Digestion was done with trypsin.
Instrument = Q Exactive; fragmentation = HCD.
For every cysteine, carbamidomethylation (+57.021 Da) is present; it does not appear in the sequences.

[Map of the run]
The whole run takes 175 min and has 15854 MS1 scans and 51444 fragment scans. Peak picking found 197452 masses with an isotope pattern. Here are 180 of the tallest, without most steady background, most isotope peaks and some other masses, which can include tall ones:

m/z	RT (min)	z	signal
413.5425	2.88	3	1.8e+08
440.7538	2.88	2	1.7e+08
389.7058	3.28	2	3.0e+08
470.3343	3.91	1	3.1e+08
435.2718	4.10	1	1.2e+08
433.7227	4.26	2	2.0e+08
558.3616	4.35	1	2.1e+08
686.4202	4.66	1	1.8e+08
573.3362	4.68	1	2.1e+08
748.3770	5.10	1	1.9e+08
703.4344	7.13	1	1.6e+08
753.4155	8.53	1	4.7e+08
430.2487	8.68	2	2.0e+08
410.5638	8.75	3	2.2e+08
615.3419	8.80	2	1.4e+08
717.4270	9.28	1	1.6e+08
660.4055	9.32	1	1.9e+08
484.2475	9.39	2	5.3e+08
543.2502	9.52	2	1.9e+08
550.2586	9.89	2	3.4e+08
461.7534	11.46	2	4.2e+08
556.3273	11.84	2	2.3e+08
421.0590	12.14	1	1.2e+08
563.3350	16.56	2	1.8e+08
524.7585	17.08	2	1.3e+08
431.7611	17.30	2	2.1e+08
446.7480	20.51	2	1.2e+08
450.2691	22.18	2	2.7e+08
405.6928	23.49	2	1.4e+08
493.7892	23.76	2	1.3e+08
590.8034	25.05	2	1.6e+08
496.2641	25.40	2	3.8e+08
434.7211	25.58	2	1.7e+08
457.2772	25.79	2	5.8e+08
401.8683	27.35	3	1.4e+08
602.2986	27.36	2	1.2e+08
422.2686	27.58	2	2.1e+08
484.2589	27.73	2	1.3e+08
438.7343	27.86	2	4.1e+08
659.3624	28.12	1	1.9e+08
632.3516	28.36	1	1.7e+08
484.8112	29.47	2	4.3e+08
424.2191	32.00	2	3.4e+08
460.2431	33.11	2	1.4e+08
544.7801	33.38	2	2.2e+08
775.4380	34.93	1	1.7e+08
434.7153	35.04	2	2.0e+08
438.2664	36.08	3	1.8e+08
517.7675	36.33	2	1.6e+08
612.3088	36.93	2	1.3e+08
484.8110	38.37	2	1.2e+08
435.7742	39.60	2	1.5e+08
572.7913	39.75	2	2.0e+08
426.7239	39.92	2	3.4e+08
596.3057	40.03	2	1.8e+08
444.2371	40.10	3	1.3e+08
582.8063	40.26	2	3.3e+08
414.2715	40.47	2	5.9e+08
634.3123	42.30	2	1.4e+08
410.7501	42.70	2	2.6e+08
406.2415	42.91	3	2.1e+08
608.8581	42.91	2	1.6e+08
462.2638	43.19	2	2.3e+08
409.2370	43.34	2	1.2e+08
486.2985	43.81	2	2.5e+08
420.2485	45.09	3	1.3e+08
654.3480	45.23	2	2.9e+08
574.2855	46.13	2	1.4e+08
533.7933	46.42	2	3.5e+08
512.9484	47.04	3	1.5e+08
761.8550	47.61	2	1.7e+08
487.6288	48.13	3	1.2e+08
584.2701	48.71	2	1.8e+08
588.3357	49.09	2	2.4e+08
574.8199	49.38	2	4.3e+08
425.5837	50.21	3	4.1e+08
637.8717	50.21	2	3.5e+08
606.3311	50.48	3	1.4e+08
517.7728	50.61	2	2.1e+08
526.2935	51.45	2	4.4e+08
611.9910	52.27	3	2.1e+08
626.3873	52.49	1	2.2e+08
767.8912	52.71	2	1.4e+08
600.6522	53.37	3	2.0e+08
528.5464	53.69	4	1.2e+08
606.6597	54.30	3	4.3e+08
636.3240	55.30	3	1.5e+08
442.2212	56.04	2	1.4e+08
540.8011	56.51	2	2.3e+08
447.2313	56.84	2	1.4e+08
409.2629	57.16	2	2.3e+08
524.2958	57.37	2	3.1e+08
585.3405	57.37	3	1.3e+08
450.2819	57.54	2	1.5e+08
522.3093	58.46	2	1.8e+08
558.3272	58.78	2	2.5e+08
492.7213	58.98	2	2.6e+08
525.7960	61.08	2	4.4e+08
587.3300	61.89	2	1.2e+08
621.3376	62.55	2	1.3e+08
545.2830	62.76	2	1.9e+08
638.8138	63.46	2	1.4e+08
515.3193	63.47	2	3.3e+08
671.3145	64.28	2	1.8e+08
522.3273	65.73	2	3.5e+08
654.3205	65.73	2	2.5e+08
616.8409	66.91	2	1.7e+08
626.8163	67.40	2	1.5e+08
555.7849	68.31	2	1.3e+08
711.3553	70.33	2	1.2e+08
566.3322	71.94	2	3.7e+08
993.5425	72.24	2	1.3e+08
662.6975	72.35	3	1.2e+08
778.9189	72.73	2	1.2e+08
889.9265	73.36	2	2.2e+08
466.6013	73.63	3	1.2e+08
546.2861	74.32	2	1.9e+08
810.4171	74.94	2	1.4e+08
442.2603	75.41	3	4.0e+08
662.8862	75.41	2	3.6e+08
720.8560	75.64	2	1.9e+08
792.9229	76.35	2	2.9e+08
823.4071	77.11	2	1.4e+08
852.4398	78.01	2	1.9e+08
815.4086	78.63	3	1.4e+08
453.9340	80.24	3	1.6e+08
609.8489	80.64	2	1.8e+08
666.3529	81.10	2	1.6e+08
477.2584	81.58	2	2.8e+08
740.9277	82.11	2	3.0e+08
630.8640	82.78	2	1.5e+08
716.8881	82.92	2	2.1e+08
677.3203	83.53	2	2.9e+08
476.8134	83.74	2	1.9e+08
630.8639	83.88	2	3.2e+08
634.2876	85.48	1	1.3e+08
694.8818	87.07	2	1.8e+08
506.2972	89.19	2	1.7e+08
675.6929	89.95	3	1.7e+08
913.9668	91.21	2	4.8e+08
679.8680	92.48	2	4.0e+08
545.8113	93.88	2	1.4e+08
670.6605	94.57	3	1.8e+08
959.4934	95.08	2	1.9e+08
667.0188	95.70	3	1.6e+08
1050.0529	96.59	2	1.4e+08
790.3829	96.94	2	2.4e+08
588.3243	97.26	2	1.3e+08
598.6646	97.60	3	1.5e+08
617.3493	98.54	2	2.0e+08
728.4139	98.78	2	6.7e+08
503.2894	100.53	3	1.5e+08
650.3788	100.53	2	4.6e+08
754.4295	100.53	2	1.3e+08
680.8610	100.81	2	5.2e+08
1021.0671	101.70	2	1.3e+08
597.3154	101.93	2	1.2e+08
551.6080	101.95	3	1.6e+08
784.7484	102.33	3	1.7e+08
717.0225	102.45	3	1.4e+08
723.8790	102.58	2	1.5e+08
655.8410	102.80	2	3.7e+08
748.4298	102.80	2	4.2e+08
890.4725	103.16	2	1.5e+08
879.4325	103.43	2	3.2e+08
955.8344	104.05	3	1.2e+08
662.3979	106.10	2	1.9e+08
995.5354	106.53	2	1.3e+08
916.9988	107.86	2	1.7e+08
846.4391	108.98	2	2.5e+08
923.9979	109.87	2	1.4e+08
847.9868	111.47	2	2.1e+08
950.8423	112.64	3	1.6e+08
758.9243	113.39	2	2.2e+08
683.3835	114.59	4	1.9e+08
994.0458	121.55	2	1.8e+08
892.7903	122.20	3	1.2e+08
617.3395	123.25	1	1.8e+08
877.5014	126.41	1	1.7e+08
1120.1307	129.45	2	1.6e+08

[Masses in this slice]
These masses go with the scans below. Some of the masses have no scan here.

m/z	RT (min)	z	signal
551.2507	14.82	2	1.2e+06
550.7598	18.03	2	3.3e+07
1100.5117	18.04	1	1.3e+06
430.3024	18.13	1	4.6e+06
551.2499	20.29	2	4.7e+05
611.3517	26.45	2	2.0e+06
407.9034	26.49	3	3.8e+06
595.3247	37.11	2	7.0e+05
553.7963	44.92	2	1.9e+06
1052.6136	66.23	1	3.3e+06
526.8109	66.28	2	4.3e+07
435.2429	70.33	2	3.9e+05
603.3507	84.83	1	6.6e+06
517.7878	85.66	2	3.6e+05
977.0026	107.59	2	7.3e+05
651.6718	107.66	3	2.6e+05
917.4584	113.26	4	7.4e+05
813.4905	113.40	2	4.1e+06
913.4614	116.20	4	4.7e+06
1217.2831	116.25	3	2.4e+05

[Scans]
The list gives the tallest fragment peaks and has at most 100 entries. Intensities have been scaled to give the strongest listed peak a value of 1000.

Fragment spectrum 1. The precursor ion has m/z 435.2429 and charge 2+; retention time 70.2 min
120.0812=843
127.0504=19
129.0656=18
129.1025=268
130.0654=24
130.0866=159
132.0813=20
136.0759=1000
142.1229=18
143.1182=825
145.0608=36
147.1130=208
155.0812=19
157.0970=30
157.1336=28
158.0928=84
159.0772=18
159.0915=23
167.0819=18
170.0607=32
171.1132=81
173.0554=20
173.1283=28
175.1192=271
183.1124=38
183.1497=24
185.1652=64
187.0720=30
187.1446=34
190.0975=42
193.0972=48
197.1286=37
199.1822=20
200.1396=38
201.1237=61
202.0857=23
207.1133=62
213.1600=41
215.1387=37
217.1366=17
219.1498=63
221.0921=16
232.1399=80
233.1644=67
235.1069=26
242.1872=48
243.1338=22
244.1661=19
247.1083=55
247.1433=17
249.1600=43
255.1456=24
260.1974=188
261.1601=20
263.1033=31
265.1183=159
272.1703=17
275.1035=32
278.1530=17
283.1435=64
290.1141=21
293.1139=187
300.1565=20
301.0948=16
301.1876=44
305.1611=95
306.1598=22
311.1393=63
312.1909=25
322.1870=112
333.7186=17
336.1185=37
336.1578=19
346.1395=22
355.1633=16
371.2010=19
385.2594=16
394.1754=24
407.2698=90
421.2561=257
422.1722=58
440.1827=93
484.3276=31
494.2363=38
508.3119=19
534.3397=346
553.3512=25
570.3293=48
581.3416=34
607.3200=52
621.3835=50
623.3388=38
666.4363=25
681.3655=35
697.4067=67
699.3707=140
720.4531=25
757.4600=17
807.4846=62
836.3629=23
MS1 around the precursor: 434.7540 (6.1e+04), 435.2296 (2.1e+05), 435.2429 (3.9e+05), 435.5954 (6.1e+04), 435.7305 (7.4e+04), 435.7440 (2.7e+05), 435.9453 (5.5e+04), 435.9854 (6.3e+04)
Proposed sequence: GIEYFLK
Probability: 0.75
Alternatives: -
Peak identities: {"Imm-F": 120.0812, "y1-18": 129.1025, "y1-17": 130.0866, "Imm-Y": 136.0759, "a2": 143.1182, "y1": 147.1130, "b2": 171.1132, "internal-IE-28": 215.1387, "internal-FL-28": 233.1644, "y2-18": 242.1872, "internal-IE": 243.1338, "y2": 260.1974, "internal-FL": 261.1601, "internal-EY-28": 265.1183, "internal-EY-18": 275.1035, "internal-YF-28": 283.1435, "internal-EY": 293.1139, "b3": 300.1565, "internal-YF": 311.1393, "y3": 407.2698, "internal-EYF-18": 422.1722, "internal-EYF": 440.1827, "y4": 570.3293, "y5-18": 681.3655, "y5": 699.3707}

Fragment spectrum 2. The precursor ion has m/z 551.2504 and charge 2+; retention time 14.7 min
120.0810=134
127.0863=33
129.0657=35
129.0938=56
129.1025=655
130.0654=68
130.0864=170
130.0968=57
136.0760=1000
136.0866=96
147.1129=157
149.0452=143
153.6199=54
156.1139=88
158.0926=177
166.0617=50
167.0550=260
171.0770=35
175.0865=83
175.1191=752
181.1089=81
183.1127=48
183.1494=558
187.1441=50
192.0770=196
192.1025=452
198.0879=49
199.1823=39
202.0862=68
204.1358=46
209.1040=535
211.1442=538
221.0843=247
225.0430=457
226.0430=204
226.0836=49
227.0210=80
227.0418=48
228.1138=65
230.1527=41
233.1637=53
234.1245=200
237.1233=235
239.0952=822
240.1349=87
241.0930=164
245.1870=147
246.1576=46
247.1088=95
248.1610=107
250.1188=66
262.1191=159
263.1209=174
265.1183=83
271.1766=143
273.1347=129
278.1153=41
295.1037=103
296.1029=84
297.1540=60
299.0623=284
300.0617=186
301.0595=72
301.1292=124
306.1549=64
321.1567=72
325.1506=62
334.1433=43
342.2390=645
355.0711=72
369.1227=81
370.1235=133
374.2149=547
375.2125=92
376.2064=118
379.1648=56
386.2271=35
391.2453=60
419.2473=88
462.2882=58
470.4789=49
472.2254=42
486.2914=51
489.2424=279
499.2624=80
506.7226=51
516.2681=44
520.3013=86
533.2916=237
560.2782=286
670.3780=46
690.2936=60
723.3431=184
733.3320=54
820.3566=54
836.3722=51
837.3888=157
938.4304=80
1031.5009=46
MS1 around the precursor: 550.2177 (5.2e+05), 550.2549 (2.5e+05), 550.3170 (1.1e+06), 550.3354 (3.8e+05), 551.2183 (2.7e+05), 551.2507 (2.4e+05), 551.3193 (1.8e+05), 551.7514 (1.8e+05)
Proposed sequence: YTNYAN[+0.9840]QAR
Probability: 0.98
Alternatives: -
Peak identities: {"Imm-Y": 136.0760, "y1-17": 158.0926, "y1": 175.1191, "a2": 237.1233, "y2": 246.1576, "b2-18": 247.1088, "b2": 265.1183, "y3": 374.2149, "b3": 379.1648, "y4": 489.2424, "y5": 560.2782, "y6": 723.3431, "y7-17": 820.3566, "y7": 837.3888, "y8": 938.4304}

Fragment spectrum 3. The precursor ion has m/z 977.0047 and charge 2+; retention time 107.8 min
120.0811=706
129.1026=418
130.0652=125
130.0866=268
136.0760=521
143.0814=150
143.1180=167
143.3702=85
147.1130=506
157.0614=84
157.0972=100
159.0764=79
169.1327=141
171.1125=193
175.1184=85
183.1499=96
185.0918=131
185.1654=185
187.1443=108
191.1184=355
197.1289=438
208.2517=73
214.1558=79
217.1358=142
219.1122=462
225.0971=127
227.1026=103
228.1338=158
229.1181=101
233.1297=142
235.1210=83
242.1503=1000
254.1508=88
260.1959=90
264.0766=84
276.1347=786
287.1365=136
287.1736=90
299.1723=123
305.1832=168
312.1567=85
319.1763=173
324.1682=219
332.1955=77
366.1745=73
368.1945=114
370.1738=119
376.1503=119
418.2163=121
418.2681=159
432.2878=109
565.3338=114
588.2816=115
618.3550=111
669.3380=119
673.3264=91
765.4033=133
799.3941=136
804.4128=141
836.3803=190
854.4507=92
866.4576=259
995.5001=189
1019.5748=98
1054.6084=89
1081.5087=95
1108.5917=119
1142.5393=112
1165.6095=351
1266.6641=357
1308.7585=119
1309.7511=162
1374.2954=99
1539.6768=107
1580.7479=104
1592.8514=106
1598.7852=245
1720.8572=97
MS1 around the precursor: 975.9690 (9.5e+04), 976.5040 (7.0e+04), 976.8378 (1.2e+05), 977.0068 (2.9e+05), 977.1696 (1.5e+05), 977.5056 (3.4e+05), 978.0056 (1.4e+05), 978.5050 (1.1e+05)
Proposed sequence: AAVIGSGMTGLETAEFLASK
Probability: 0.99
Alternatives: -
Peak identities: {"Imm-F": 120.0811, "y1-18": 129.1026, "y1-17": 130.0866, "b2": 143.0814, "y1": 147.1130, "a3": 214.1558, "b3": 242.1503, "y3-18": 287.1736, "y3": 305.1832, "internal-FLA": 332.1955, "y4": 418.2681, "y5": 565.3338, "b8-18": 669.3380, "y7": 765.4033, "y8": 866.4576, "y9": 995.5001, "y10": 1108.5917, "y11": 1165.6095, "y12": 1266.6641, "y16-18": 1580.7479, "y16": 1598.7852}

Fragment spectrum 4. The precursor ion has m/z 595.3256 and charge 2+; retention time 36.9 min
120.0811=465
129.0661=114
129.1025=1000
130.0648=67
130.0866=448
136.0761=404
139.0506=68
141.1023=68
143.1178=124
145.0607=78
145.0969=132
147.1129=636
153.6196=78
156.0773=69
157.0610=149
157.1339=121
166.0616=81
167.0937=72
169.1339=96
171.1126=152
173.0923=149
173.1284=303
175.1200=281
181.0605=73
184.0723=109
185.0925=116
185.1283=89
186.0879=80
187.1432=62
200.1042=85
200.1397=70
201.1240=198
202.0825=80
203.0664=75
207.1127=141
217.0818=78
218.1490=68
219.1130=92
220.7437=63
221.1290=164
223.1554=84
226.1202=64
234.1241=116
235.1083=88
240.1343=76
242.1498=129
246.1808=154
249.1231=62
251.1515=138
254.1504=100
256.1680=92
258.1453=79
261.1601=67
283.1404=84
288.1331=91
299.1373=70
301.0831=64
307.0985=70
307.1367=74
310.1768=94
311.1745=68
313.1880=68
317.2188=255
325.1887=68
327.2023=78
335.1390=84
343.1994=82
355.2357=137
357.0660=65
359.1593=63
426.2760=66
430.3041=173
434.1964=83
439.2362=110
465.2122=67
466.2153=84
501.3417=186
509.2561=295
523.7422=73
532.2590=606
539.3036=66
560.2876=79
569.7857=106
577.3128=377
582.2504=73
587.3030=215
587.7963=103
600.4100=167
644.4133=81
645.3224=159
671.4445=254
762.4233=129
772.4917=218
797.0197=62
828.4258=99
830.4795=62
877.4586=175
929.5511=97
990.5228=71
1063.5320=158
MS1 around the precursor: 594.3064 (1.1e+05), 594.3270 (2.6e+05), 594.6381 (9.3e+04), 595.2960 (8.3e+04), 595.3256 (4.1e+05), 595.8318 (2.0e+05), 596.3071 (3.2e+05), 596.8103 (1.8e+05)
Proposed sequence: GGSDTTAVAIAVK
Probability: 0.99
Alternatives: -
Peak identities: {"y1-18": 129.1025, "y1-17": 130.0866, "y1": 147.1129, "b3-18": 184.0723, "b3": 202.0825, "y2": 246.1808, "y3": 317.2188, "y4": 430.3041, "y5": 501.3417, "y6": 600.4100, "y7": 671.4445, "y8": 772.4917}

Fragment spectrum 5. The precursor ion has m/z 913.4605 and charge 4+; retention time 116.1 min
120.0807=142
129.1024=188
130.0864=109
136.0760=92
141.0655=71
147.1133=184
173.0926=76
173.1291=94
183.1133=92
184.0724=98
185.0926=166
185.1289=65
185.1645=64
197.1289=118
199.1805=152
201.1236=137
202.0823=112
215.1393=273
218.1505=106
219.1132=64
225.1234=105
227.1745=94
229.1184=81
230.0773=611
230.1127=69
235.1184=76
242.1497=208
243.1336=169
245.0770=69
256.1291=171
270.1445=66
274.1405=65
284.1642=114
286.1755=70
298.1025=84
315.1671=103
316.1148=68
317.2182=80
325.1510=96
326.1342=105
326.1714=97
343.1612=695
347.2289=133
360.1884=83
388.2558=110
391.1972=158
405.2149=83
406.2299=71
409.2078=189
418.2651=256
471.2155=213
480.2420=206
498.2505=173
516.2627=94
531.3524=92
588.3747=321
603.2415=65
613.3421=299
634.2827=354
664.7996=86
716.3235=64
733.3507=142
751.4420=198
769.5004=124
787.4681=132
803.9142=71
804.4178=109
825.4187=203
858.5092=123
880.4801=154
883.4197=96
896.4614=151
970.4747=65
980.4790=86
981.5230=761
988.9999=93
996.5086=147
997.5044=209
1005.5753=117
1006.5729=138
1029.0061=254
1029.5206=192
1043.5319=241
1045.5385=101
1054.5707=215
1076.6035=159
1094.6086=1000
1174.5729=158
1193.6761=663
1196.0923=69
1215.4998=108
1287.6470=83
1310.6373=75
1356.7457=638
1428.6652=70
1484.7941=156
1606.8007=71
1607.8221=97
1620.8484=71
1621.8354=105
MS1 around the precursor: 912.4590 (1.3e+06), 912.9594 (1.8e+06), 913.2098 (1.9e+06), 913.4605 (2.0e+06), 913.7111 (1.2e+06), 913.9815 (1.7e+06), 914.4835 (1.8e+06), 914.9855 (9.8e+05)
Proposed sequence: ELTTAIISTVTEEGFPHAMPVHLMFAPDHSTIR at M+2
Probability: 0.90
Alternatives: -
Peak identities: {"Imm-F": 120.0807, "a2": 215.1393, "b2-18": 225.1234, "b2": 243.1336, "b3-18": 326.1714, "b5-18": 498.2505, "b5": 516.2627, "y5": 613.3421, "y7": 825.4187, "y8": 896.4614, "y17^2+": 980.4790, "y18^2+": 1029.0061, "y9": 1043.5319, "y10": 1174.5729, "y11": 1287.6470, "y23^2+": 1310.6373, "y14": 1620.8484}

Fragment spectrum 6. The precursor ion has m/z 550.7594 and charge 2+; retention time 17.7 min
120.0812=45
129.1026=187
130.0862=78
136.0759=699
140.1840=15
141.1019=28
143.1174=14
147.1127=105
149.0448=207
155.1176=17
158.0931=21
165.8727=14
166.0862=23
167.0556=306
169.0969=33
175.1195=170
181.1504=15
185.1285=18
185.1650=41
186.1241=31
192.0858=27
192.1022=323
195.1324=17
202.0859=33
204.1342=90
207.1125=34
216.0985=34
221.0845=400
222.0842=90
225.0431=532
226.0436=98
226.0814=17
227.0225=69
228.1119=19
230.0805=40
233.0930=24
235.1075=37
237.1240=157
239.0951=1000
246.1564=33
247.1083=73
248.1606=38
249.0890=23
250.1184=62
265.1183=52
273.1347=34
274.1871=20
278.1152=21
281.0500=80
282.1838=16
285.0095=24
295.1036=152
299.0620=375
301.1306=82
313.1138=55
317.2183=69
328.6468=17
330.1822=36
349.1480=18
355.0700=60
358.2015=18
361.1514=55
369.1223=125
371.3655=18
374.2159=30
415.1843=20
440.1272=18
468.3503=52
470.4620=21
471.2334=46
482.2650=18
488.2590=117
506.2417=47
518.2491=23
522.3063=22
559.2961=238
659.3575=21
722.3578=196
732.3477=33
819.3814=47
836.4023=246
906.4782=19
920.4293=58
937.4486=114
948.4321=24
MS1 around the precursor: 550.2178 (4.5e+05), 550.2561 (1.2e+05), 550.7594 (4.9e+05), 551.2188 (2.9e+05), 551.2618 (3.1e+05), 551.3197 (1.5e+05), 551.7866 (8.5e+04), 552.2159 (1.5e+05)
Compared with scan 2, this peptide measures about 0.98 Da lighter. Shared peaks include that scan's b2, y1, y2 and y3. Moved by the same mass: scan 2's y4 to 488.2590, y5 to 559.2961, y6 to 722.3578, y7 to 836.4023, y8 to 937.4486.
Proposed sequence: YTNYANQAR
Probability: 0.99
Alternatives: -
Peak identities: {"Imm-Y": 136.0759, "y1-17": 158.0931, "y1": 175.1195, "a2": 237.1240, "y2": 246.1564, "b2-18": 247.1083, "b2": 265.1183, "b3-18": 361.1514, "y3": 374.2159, "y4-17": 471.2334, "y4": 488.2590, "y5": 559.2961, "y6": 722.3578, "y7-17": 819.3814, "y7": 836.4023, "y8-17": 920.4293, "y8": 937.4486}

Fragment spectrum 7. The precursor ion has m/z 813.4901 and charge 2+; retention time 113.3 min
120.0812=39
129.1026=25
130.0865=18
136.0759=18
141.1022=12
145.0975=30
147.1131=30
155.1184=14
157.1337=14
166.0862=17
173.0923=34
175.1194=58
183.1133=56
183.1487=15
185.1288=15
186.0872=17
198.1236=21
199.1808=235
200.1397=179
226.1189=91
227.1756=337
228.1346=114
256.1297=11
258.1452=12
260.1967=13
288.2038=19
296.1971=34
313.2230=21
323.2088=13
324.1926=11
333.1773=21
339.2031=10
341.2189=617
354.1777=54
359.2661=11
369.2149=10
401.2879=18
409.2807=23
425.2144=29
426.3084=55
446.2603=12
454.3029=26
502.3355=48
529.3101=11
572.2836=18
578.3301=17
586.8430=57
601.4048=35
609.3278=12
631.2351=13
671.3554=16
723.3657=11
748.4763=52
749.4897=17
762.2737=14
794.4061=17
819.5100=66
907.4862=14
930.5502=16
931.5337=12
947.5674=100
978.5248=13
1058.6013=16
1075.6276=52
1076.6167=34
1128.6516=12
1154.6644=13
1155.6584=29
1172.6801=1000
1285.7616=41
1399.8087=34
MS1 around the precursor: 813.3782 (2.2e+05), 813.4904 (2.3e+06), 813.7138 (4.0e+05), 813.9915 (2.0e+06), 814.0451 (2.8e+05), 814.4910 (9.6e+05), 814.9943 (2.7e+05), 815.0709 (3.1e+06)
Proposed sequence: ILNIPQQAFVTLIR
Probability: 0.99
Alternatives: -
Peak identities: {"Imm-F": 120.0812, "y1": 175.1194, "internal-PQ-28": 198.1236, "a2": 199.1808, "internal-LN-28": 200.1397, "internal-PQ": 226.1189, "b2": 227.1756, "internal-LN": 228.1346, "y2": 288.2038, "a3": 313.2230, "b3-18": 323.2088, "b3-17": 324.1926, "internal-IPQ": 339.2031, "b3": 341.2189, "internal-PQQ": 354.1777, "y3": 401.2879, "internal-PQQA": 425.2144, "a4": 426.3084, "b4": 454.3029, "y4": 502.3355, "y9-18^2+": 529.3101, "internal-PQQAF": 572.2836, "y10-17^2+": 578.3301, "y10^2+": 586.8430, "y5": 601.4048, "internal-PQQAFV": 671.3554, "y6": 748.4763, "y7": 819.5100, "y8-17": 930.5502, "y8": 947.5674, "y9-17": 1058.6013, "y9": 1075.6276, "y10-18": 1154.6644, "y10-17": 1155.6584, "y10": 1172.6801, "y11": 1285.7616, "y12": 1399.8087}

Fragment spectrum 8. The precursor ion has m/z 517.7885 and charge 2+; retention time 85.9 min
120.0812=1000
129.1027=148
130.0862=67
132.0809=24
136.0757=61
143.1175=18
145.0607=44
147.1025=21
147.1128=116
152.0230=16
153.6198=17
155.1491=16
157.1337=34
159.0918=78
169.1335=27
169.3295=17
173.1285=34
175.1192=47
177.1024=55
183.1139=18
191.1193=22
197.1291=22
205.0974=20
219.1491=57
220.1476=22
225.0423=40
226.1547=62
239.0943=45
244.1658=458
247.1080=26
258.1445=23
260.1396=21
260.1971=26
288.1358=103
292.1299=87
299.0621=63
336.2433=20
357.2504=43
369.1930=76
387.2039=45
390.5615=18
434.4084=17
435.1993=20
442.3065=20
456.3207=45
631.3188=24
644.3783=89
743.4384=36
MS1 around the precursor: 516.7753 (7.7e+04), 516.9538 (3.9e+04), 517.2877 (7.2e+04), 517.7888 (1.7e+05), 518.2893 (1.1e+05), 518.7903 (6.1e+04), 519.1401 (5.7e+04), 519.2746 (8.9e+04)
Proposed sequence: SGFVTWIPK
Probability: 0.85
Alternatives: -
Peak identities: {"Imm-F": 120.0812, "y1-18": 129.1027, "y1-17": 130.0862, "b2": 145.0607, "y1": 147.1128, "Imm-W": 159.0918, "internal-GF-28": 177.1024, "internal-GF": 205.0974, "y2-18": 226.1547, "y2": 244.1658, "internal-TW-28": 260.1396, "internal-TW": 288.1358, "b3": 292.1299, "y3": 357.2504, "internal-VTW-18": 369.1930, "internal-VTW": 387.2039, "y5": 644.3783, "y6": 743.4384}

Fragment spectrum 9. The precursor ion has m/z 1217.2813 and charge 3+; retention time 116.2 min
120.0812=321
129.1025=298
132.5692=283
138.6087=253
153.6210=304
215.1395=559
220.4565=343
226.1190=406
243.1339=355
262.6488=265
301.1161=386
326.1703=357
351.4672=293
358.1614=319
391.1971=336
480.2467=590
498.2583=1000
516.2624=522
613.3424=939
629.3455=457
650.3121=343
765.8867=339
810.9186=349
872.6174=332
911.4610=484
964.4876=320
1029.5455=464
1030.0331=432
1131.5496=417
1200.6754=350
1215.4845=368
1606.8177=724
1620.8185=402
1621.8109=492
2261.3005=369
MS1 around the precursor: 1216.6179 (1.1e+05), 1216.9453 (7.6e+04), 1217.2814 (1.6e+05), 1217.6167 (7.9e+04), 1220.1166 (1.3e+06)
Proposed sequence: ELTTAIISTVTEEGFPHAMPVHLMFAPDHSTIR at M+1
Probability: 0.60
Alternatives: -
Peak identities: {"Imm-F": 120.0812, "a2": 215.1395, "b2": 243.1339, "b3-18": 326.1703, "b5-18": 498.2583, "b5": 516.2624, "y5": 613.3424, "b6": 629.3455, "y14^2+": 810.9186, "y14": 1620.8185, "b30-18^2+": 1621.8109}

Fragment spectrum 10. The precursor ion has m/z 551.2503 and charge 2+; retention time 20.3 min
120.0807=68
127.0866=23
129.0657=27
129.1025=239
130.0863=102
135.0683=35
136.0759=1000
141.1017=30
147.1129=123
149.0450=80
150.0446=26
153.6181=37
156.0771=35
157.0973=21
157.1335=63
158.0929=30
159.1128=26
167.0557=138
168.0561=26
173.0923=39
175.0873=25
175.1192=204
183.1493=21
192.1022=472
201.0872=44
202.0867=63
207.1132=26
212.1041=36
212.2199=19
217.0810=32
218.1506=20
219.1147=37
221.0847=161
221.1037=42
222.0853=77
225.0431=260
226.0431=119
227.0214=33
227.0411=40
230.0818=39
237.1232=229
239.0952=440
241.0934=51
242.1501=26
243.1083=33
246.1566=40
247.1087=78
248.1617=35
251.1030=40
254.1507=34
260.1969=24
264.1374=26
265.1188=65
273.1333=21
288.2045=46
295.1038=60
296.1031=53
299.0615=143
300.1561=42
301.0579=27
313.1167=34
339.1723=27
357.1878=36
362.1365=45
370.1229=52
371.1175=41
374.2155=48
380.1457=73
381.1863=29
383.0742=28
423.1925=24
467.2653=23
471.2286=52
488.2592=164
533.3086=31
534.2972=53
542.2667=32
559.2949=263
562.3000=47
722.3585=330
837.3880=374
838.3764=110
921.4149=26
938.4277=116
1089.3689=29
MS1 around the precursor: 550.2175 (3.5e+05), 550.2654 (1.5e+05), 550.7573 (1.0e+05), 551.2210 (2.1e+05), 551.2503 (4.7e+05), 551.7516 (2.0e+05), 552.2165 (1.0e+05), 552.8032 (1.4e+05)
The same precursor as scan 2, but 6 min later. A modification may sit on another residue here, which would move the fragments between the two sites. Shared peaks include that scan's b2, y1, y2, y3, y7 and y8.
Proposed sequence: YTN[+0.9840]YANQAR
Probability: 0.99
Alternatives: -
Peak identities: {"Imm-Y": 136.0759, "y1-17": 158.0929, "y1": 175.1192, "internal-TN[+0.9840]": 217.0810, "a2": 237.1232, "internal-NQ": 243.1083, "y2": 246.1566, "b2-18": 247.1087, "b2": 265.1188, "y3-17": 357.1878, "b3-18": 362.1365, "y3": 374.2155, "b3": 380.1457, "y4-17": 471.2286, "y4": 488.2592, "y5-17": 542.2667, "y5": 559.2949, "y6": 722.3585, "y7": 837.3880, "y8-17": 921.4149, "y8": 938.4277}

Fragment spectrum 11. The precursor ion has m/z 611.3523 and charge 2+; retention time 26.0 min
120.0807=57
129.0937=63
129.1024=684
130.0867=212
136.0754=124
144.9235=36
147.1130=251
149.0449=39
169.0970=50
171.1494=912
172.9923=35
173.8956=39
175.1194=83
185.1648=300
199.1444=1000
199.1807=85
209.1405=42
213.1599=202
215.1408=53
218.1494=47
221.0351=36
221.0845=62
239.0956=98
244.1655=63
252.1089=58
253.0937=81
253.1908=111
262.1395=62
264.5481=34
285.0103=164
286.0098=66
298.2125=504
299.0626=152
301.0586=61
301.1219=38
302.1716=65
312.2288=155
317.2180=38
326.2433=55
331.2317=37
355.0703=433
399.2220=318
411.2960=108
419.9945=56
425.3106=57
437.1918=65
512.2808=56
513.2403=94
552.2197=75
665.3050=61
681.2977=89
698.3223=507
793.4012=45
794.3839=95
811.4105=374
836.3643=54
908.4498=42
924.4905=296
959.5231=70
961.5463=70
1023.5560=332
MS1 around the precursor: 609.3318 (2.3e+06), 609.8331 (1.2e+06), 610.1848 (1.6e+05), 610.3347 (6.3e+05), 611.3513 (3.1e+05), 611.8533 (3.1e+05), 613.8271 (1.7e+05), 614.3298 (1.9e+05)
Proposed sequence: VVVLLGQNHDK
Probability: 0.99
Alternatives: -
Peak identities: {"y1-18": 129.1024, "y1-17": 130.0867, "y1": 147.1130, "a2": 171.1494, "internal-VL-28": 185.1648, "b2": 199.1444, "internal-VL": 213.1599, "internal-NH": 252.1089, "internal-HD": 253.0937, "y2": 262.1395, "b3": 298.2125, "internal-VVL": 312.2288, "internal-VLL": 326.2433, "b4": 411.2960, "internal-VVLL": 425.3106, "internal-GQNH": 437.1918, "y9^2+": 512.2808, "y4": 513.2403, "y6-17": 681.2977, "y6": 698.3223, "y7-18": 793.4012, "y7-17": 794.3839, "y7": 811.4105, "y8": 924.4905, "y9": 1023.5560}

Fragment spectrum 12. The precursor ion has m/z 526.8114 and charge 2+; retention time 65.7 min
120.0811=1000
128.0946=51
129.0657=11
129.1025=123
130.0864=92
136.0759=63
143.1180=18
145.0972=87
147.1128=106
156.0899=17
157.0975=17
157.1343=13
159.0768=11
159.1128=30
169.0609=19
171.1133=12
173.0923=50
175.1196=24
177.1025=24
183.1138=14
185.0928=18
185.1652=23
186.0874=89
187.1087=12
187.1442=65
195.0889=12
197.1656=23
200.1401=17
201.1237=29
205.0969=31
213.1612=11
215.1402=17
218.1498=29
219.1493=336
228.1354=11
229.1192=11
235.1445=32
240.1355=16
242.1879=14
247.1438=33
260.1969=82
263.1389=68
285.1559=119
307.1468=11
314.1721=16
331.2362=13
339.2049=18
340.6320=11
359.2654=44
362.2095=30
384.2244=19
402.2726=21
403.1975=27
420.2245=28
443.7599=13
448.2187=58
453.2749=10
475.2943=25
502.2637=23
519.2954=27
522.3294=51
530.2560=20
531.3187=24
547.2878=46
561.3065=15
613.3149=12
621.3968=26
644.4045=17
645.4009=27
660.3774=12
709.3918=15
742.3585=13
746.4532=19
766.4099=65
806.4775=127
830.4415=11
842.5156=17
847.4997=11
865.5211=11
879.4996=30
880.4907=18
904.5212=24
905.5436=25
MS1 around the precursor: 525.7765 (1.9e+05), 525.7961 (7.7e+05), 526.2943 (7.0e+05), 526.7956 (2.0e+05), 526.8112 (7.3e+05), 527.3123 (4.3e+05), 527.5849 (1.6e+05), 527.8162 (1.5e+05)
Proposed sequence: FVGQVYVLK
Probability: 0.99
Alternatives: -
Peak identities: {"Imm-F": 120.0811, "y1-18": 129.1025, "y1-17": 130.0864, "Imm-Y": 136.0759, "y1": 147.1128, "internal-VG": 157.0975, "internal-VL-28": 185.1652, "internal-GQ": 186.0874, "internal-QV-28": 200.1401, "internal-VL": 213.1612, "a2": 219.1493, "internal-QV": 228.1354, "internal-VY-28": 235.1445, "y2-18": 242.1879, "b2": 247.1438, "y2": 260.1969, "internal-VY": 263.1389, "internal-VGQ": 285.1559, "y3": 359.2654, "internal-VYV": 362.2095, "internal-VGQV": 384.2244, "internal-GQVY": 448.2187, "y8^2+": 453.2749, "internal-VYVL": 475.2943, "y4": 522.3294, "y5": 621.3968, "y7": 806.4775, "y8": 905.5436}

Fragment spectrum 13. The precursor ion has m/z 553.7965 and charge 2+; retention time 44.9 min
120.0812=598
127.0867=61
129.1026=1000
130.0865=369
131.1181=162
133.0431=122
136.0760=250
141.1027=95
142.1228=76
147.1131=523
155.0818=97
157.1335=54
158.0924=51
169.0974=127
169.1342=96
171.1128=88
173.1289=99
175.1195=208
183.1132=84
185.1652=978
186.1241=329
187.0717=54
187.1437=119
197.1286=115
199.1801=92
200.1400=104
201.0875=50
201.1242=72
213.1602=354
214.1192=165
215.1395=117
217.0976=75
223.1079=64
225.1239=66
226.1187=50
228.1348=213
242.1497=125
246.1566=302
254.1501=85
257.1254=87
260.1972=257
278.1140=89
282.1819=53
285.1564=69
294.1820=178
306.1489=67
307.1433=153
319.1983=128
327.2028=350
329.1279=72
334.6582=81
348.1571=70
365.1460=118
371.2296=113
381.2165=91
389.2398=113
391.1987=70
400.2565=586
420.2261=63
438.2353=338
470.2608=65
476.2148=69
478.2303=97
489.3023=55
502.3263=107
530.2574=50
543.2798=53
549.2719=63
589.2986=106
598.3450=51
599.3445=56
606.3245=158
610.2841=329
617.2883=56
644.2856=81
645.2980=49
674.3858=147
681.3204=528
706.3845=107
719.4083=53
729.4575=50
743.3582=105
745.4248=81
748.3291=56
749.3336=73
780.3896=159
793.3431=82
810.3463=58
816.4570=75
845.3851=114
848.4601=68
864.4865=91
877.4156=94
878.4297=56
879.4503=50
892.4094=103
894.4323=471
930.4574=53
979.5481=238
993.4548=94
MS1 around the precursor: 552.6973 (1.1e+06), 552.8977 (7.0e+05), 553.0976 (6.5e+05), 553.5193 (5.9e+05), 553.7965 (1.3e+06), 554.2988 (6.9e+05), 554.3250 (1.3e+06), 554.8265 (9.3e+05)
Proposed sequence: VINVAGDGSFK
Probability: 0.99
Alternatives: -
Peak identities: {"Imm-F": 120.0812, "y1-18": 129.1026, "y1-17": 130.0865, "y1": 147.1131, "a2": 185.1652, "b2": 213.1602, "internal-VAG": 228.1348, "internal-NVA": 285.1564, "y2": 294.1820, "b3": 327.2028, "y3": 381.2165, "y4-18": 420.2261, "y4": 438.2353, "y6": 610.2841, "y7": 681.3204, "y8": 780.3896, "y9": 894.4323}
Likely co-fragmented peptide: KSYNIIELK, charge 2, m/z 554.33; its peaks: y2 260.1972, y3 389.2398, y4 502.3263, b5 606.3245, b6 719.4083, y8 979.5481

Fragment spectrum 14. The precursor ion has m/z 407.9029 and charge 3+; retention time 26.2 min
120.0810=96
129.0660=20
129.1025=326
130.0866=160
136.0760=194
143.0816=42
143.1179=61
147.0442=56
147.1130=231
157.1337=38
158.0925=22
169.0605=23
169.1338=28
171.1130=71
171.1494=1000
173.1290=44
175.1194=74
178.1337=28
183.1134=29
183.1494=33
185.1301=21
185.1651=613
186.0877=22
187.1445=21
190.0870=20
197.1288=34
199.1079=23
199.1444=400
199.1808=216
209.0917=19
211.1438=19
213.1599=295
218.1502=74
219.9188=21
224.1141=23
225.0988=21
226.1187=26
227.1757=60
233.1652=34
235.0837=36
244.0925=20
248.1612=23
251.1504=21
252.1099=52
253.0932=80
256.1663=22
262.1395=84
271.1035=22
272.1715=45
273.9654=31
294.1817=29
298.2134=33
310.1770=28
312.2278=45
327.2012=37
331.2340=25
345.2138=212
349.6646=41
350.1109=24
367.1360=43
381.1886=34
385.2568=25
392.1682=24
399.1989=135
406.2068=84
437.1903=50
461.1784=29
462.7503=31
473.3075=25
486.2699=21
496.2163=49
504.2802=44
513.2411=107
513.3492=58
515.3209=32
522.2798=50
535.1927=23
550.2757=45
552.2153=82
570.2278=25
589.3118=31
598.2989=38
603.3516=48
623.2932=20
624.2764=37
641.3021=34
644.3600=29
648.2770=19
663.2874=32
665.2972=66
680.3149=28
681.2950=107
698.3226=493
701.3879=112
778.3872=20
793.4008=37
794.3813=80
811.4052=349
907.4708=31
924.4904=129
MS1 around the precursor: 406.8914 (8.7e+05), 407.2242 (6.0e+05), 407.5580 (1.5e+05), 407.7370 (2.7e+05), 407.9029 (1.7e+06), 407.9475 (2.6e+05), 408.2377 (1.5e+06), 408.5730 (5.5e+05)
Same neutral mass as scan 11, at another charge and at about the same time. The peaks in common include scan 11's b2, b3, y1, y2, y4, y6, y7 and y8.
Proposed sequence: VVVLLGQNHDK
Probability: 0.99
Alternatives: -
Peak identities: {"y1-18": 129.1025, "y1-17": 130.0866, "internal-LG-28": 143.1179, "y1": 147.1130, "internal-GQ-28": 158.0925, "internal-LG": 171.1130, "a2": 171.1494, "internal-VL-28": 185.1651, "internal-GQ": 186.0877, "b2": 199.1444, "internal-LL-28": 199.1808, "internal-VL": 213.1599, "internal-NH-28": 224.1141, "internal-HD-28": 225.0988, "internal-LL": 227.1757, "internal-NH": 252.1099, "internal-HD": 253.0932, "y2": 262.1395, "b3": 298.2134, "internal-VVL": 312.2278, "y6^2+": 349.6646, "internal-NHD": 367.1360, "y3-18": 381.1886, "y3": 399.1989, "y7^2+": 406.2068, "internal-GQNH": 437.1903, "y8^2+": 462.7503, "y4-17": 496.2163, "y4": 513.2411, "y5-18": 623.2932, "y5-17": 624.2764, "y5": 641.3021, "y6-18": 680.3149, "y6-17": 681.2950, "y6": 698.3226, "y7-18": 793.4008, "y7-17": 794.3813, "y7": 811.4052, "y8-17": 907.4708, "y8": 924.4904}

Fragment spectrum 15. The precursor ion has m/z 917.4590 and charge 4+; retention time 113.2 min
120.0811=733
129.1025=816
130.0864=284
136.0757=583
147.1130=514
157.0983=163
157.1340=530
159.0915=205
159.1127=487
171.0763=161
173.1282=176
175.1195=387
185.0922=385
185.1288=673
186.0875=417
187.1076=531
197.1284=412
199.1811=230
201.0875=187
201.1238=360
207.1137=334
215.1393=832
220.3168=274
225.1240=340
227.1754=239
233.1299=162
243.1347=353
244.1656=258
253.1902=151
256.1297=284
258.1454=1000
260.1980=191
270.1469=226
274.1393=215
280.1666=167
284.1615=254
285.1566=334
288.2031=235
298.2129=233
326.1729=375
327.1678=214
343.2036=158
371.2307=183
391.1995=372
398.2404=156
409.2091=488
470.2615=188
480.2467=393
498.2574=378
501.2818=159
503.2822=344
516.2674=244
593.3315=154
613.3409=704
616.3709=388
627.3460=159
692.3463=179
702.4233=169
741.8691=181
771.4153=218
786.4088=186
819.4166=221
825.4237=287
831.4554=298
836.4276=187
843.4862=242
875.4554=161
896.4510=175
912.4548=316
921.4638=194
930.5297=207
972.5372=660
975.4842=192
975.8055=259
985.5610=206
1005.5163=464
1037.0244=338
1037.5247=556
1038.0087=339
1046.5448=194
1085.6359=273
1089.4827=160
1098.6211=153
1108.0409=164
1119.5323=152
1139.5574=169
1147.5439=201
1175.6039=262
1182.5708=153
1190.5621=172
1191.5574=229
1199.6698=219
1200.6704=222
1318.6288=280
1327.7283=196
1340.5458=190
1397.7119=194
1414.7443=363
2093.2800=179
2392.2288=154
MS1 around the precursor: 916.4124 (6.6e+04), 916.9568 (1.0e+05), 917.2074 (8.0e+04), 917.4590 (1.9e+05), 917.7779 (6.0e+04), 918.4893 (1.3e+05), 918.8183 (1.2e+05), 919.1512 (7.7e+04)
Proposed sequence: ELTTAIISTVTEEGFPHAMPVHLM[+15.9949]FAPDHSTIR at M+2
Probability: 0.85
Alternatives: -
Peak identities: {"Imm-F": 120.0811, "y1": 175.1195, "a2": 215.1393, "b2-18": 225.1240, "b2": 243.1347, "internal-TTA-18": 256.1297, "internal-TTA": 274.1393, "y2": 288.2031, "internal-AII": 298.2129, "b3-18": 326.1729, "b5-18": 498.2574, "b5": 516.2674, "y5": 613.3409, "y7": 825.4237, "y8": 896.4510, "y24^3+": 912.4548, "b9": 930.5297, "y18^2+": 1037.0244, "y18^2+ M+1": 1037.5247, "y10": 1190.5621, "y10 M+1": 1191.5574, "y23^2+": 1318.6288}

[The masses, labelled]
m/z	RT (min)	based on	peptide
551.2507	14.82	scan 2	YTNYAN[+0.9840]QAR
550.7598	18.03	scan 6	YTNYANQAR
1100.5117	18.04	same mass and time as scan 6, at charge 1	YTNYANQAR
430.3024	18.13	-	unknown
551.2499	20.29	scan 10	YTN[+0.9840]YANQAR
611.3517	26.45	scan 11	VVVLLGQNHDK
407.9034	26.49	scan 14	VVVLLGQNHDK
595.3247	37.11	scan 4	GGSDTTAVAIAVK
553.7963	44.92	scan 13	VINVAGDGSFK
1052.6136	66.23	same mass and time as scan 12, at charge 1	FVGQVYVLK
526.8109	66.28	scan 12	FVGQVYVLK
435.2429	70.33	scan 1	GIEYFLK (uncertain)
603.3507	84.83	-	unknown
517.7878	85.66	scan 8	SGFVTWIPK
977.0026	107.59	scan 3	AAVIGSGMTGLETAEFLASK
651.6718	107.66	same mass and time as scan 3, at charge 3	AAVIGSGMTGLETAEFLASK
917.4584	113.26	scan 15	ELTTAIISTVTEEGFPHAMPVHLM[+15.9949]FAPDHSTIR at M+2
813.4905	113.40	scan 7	ILNIPQQAFVTLIR
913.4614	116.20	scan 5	ELTTAIISTVTEEGFPHAMPVHLMFAPDHSTIR at M+2
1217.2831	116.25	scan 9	ELTTAIISTVTEEGFPHAMPVHLMFAPDHSTIR at M+1 (uncertain)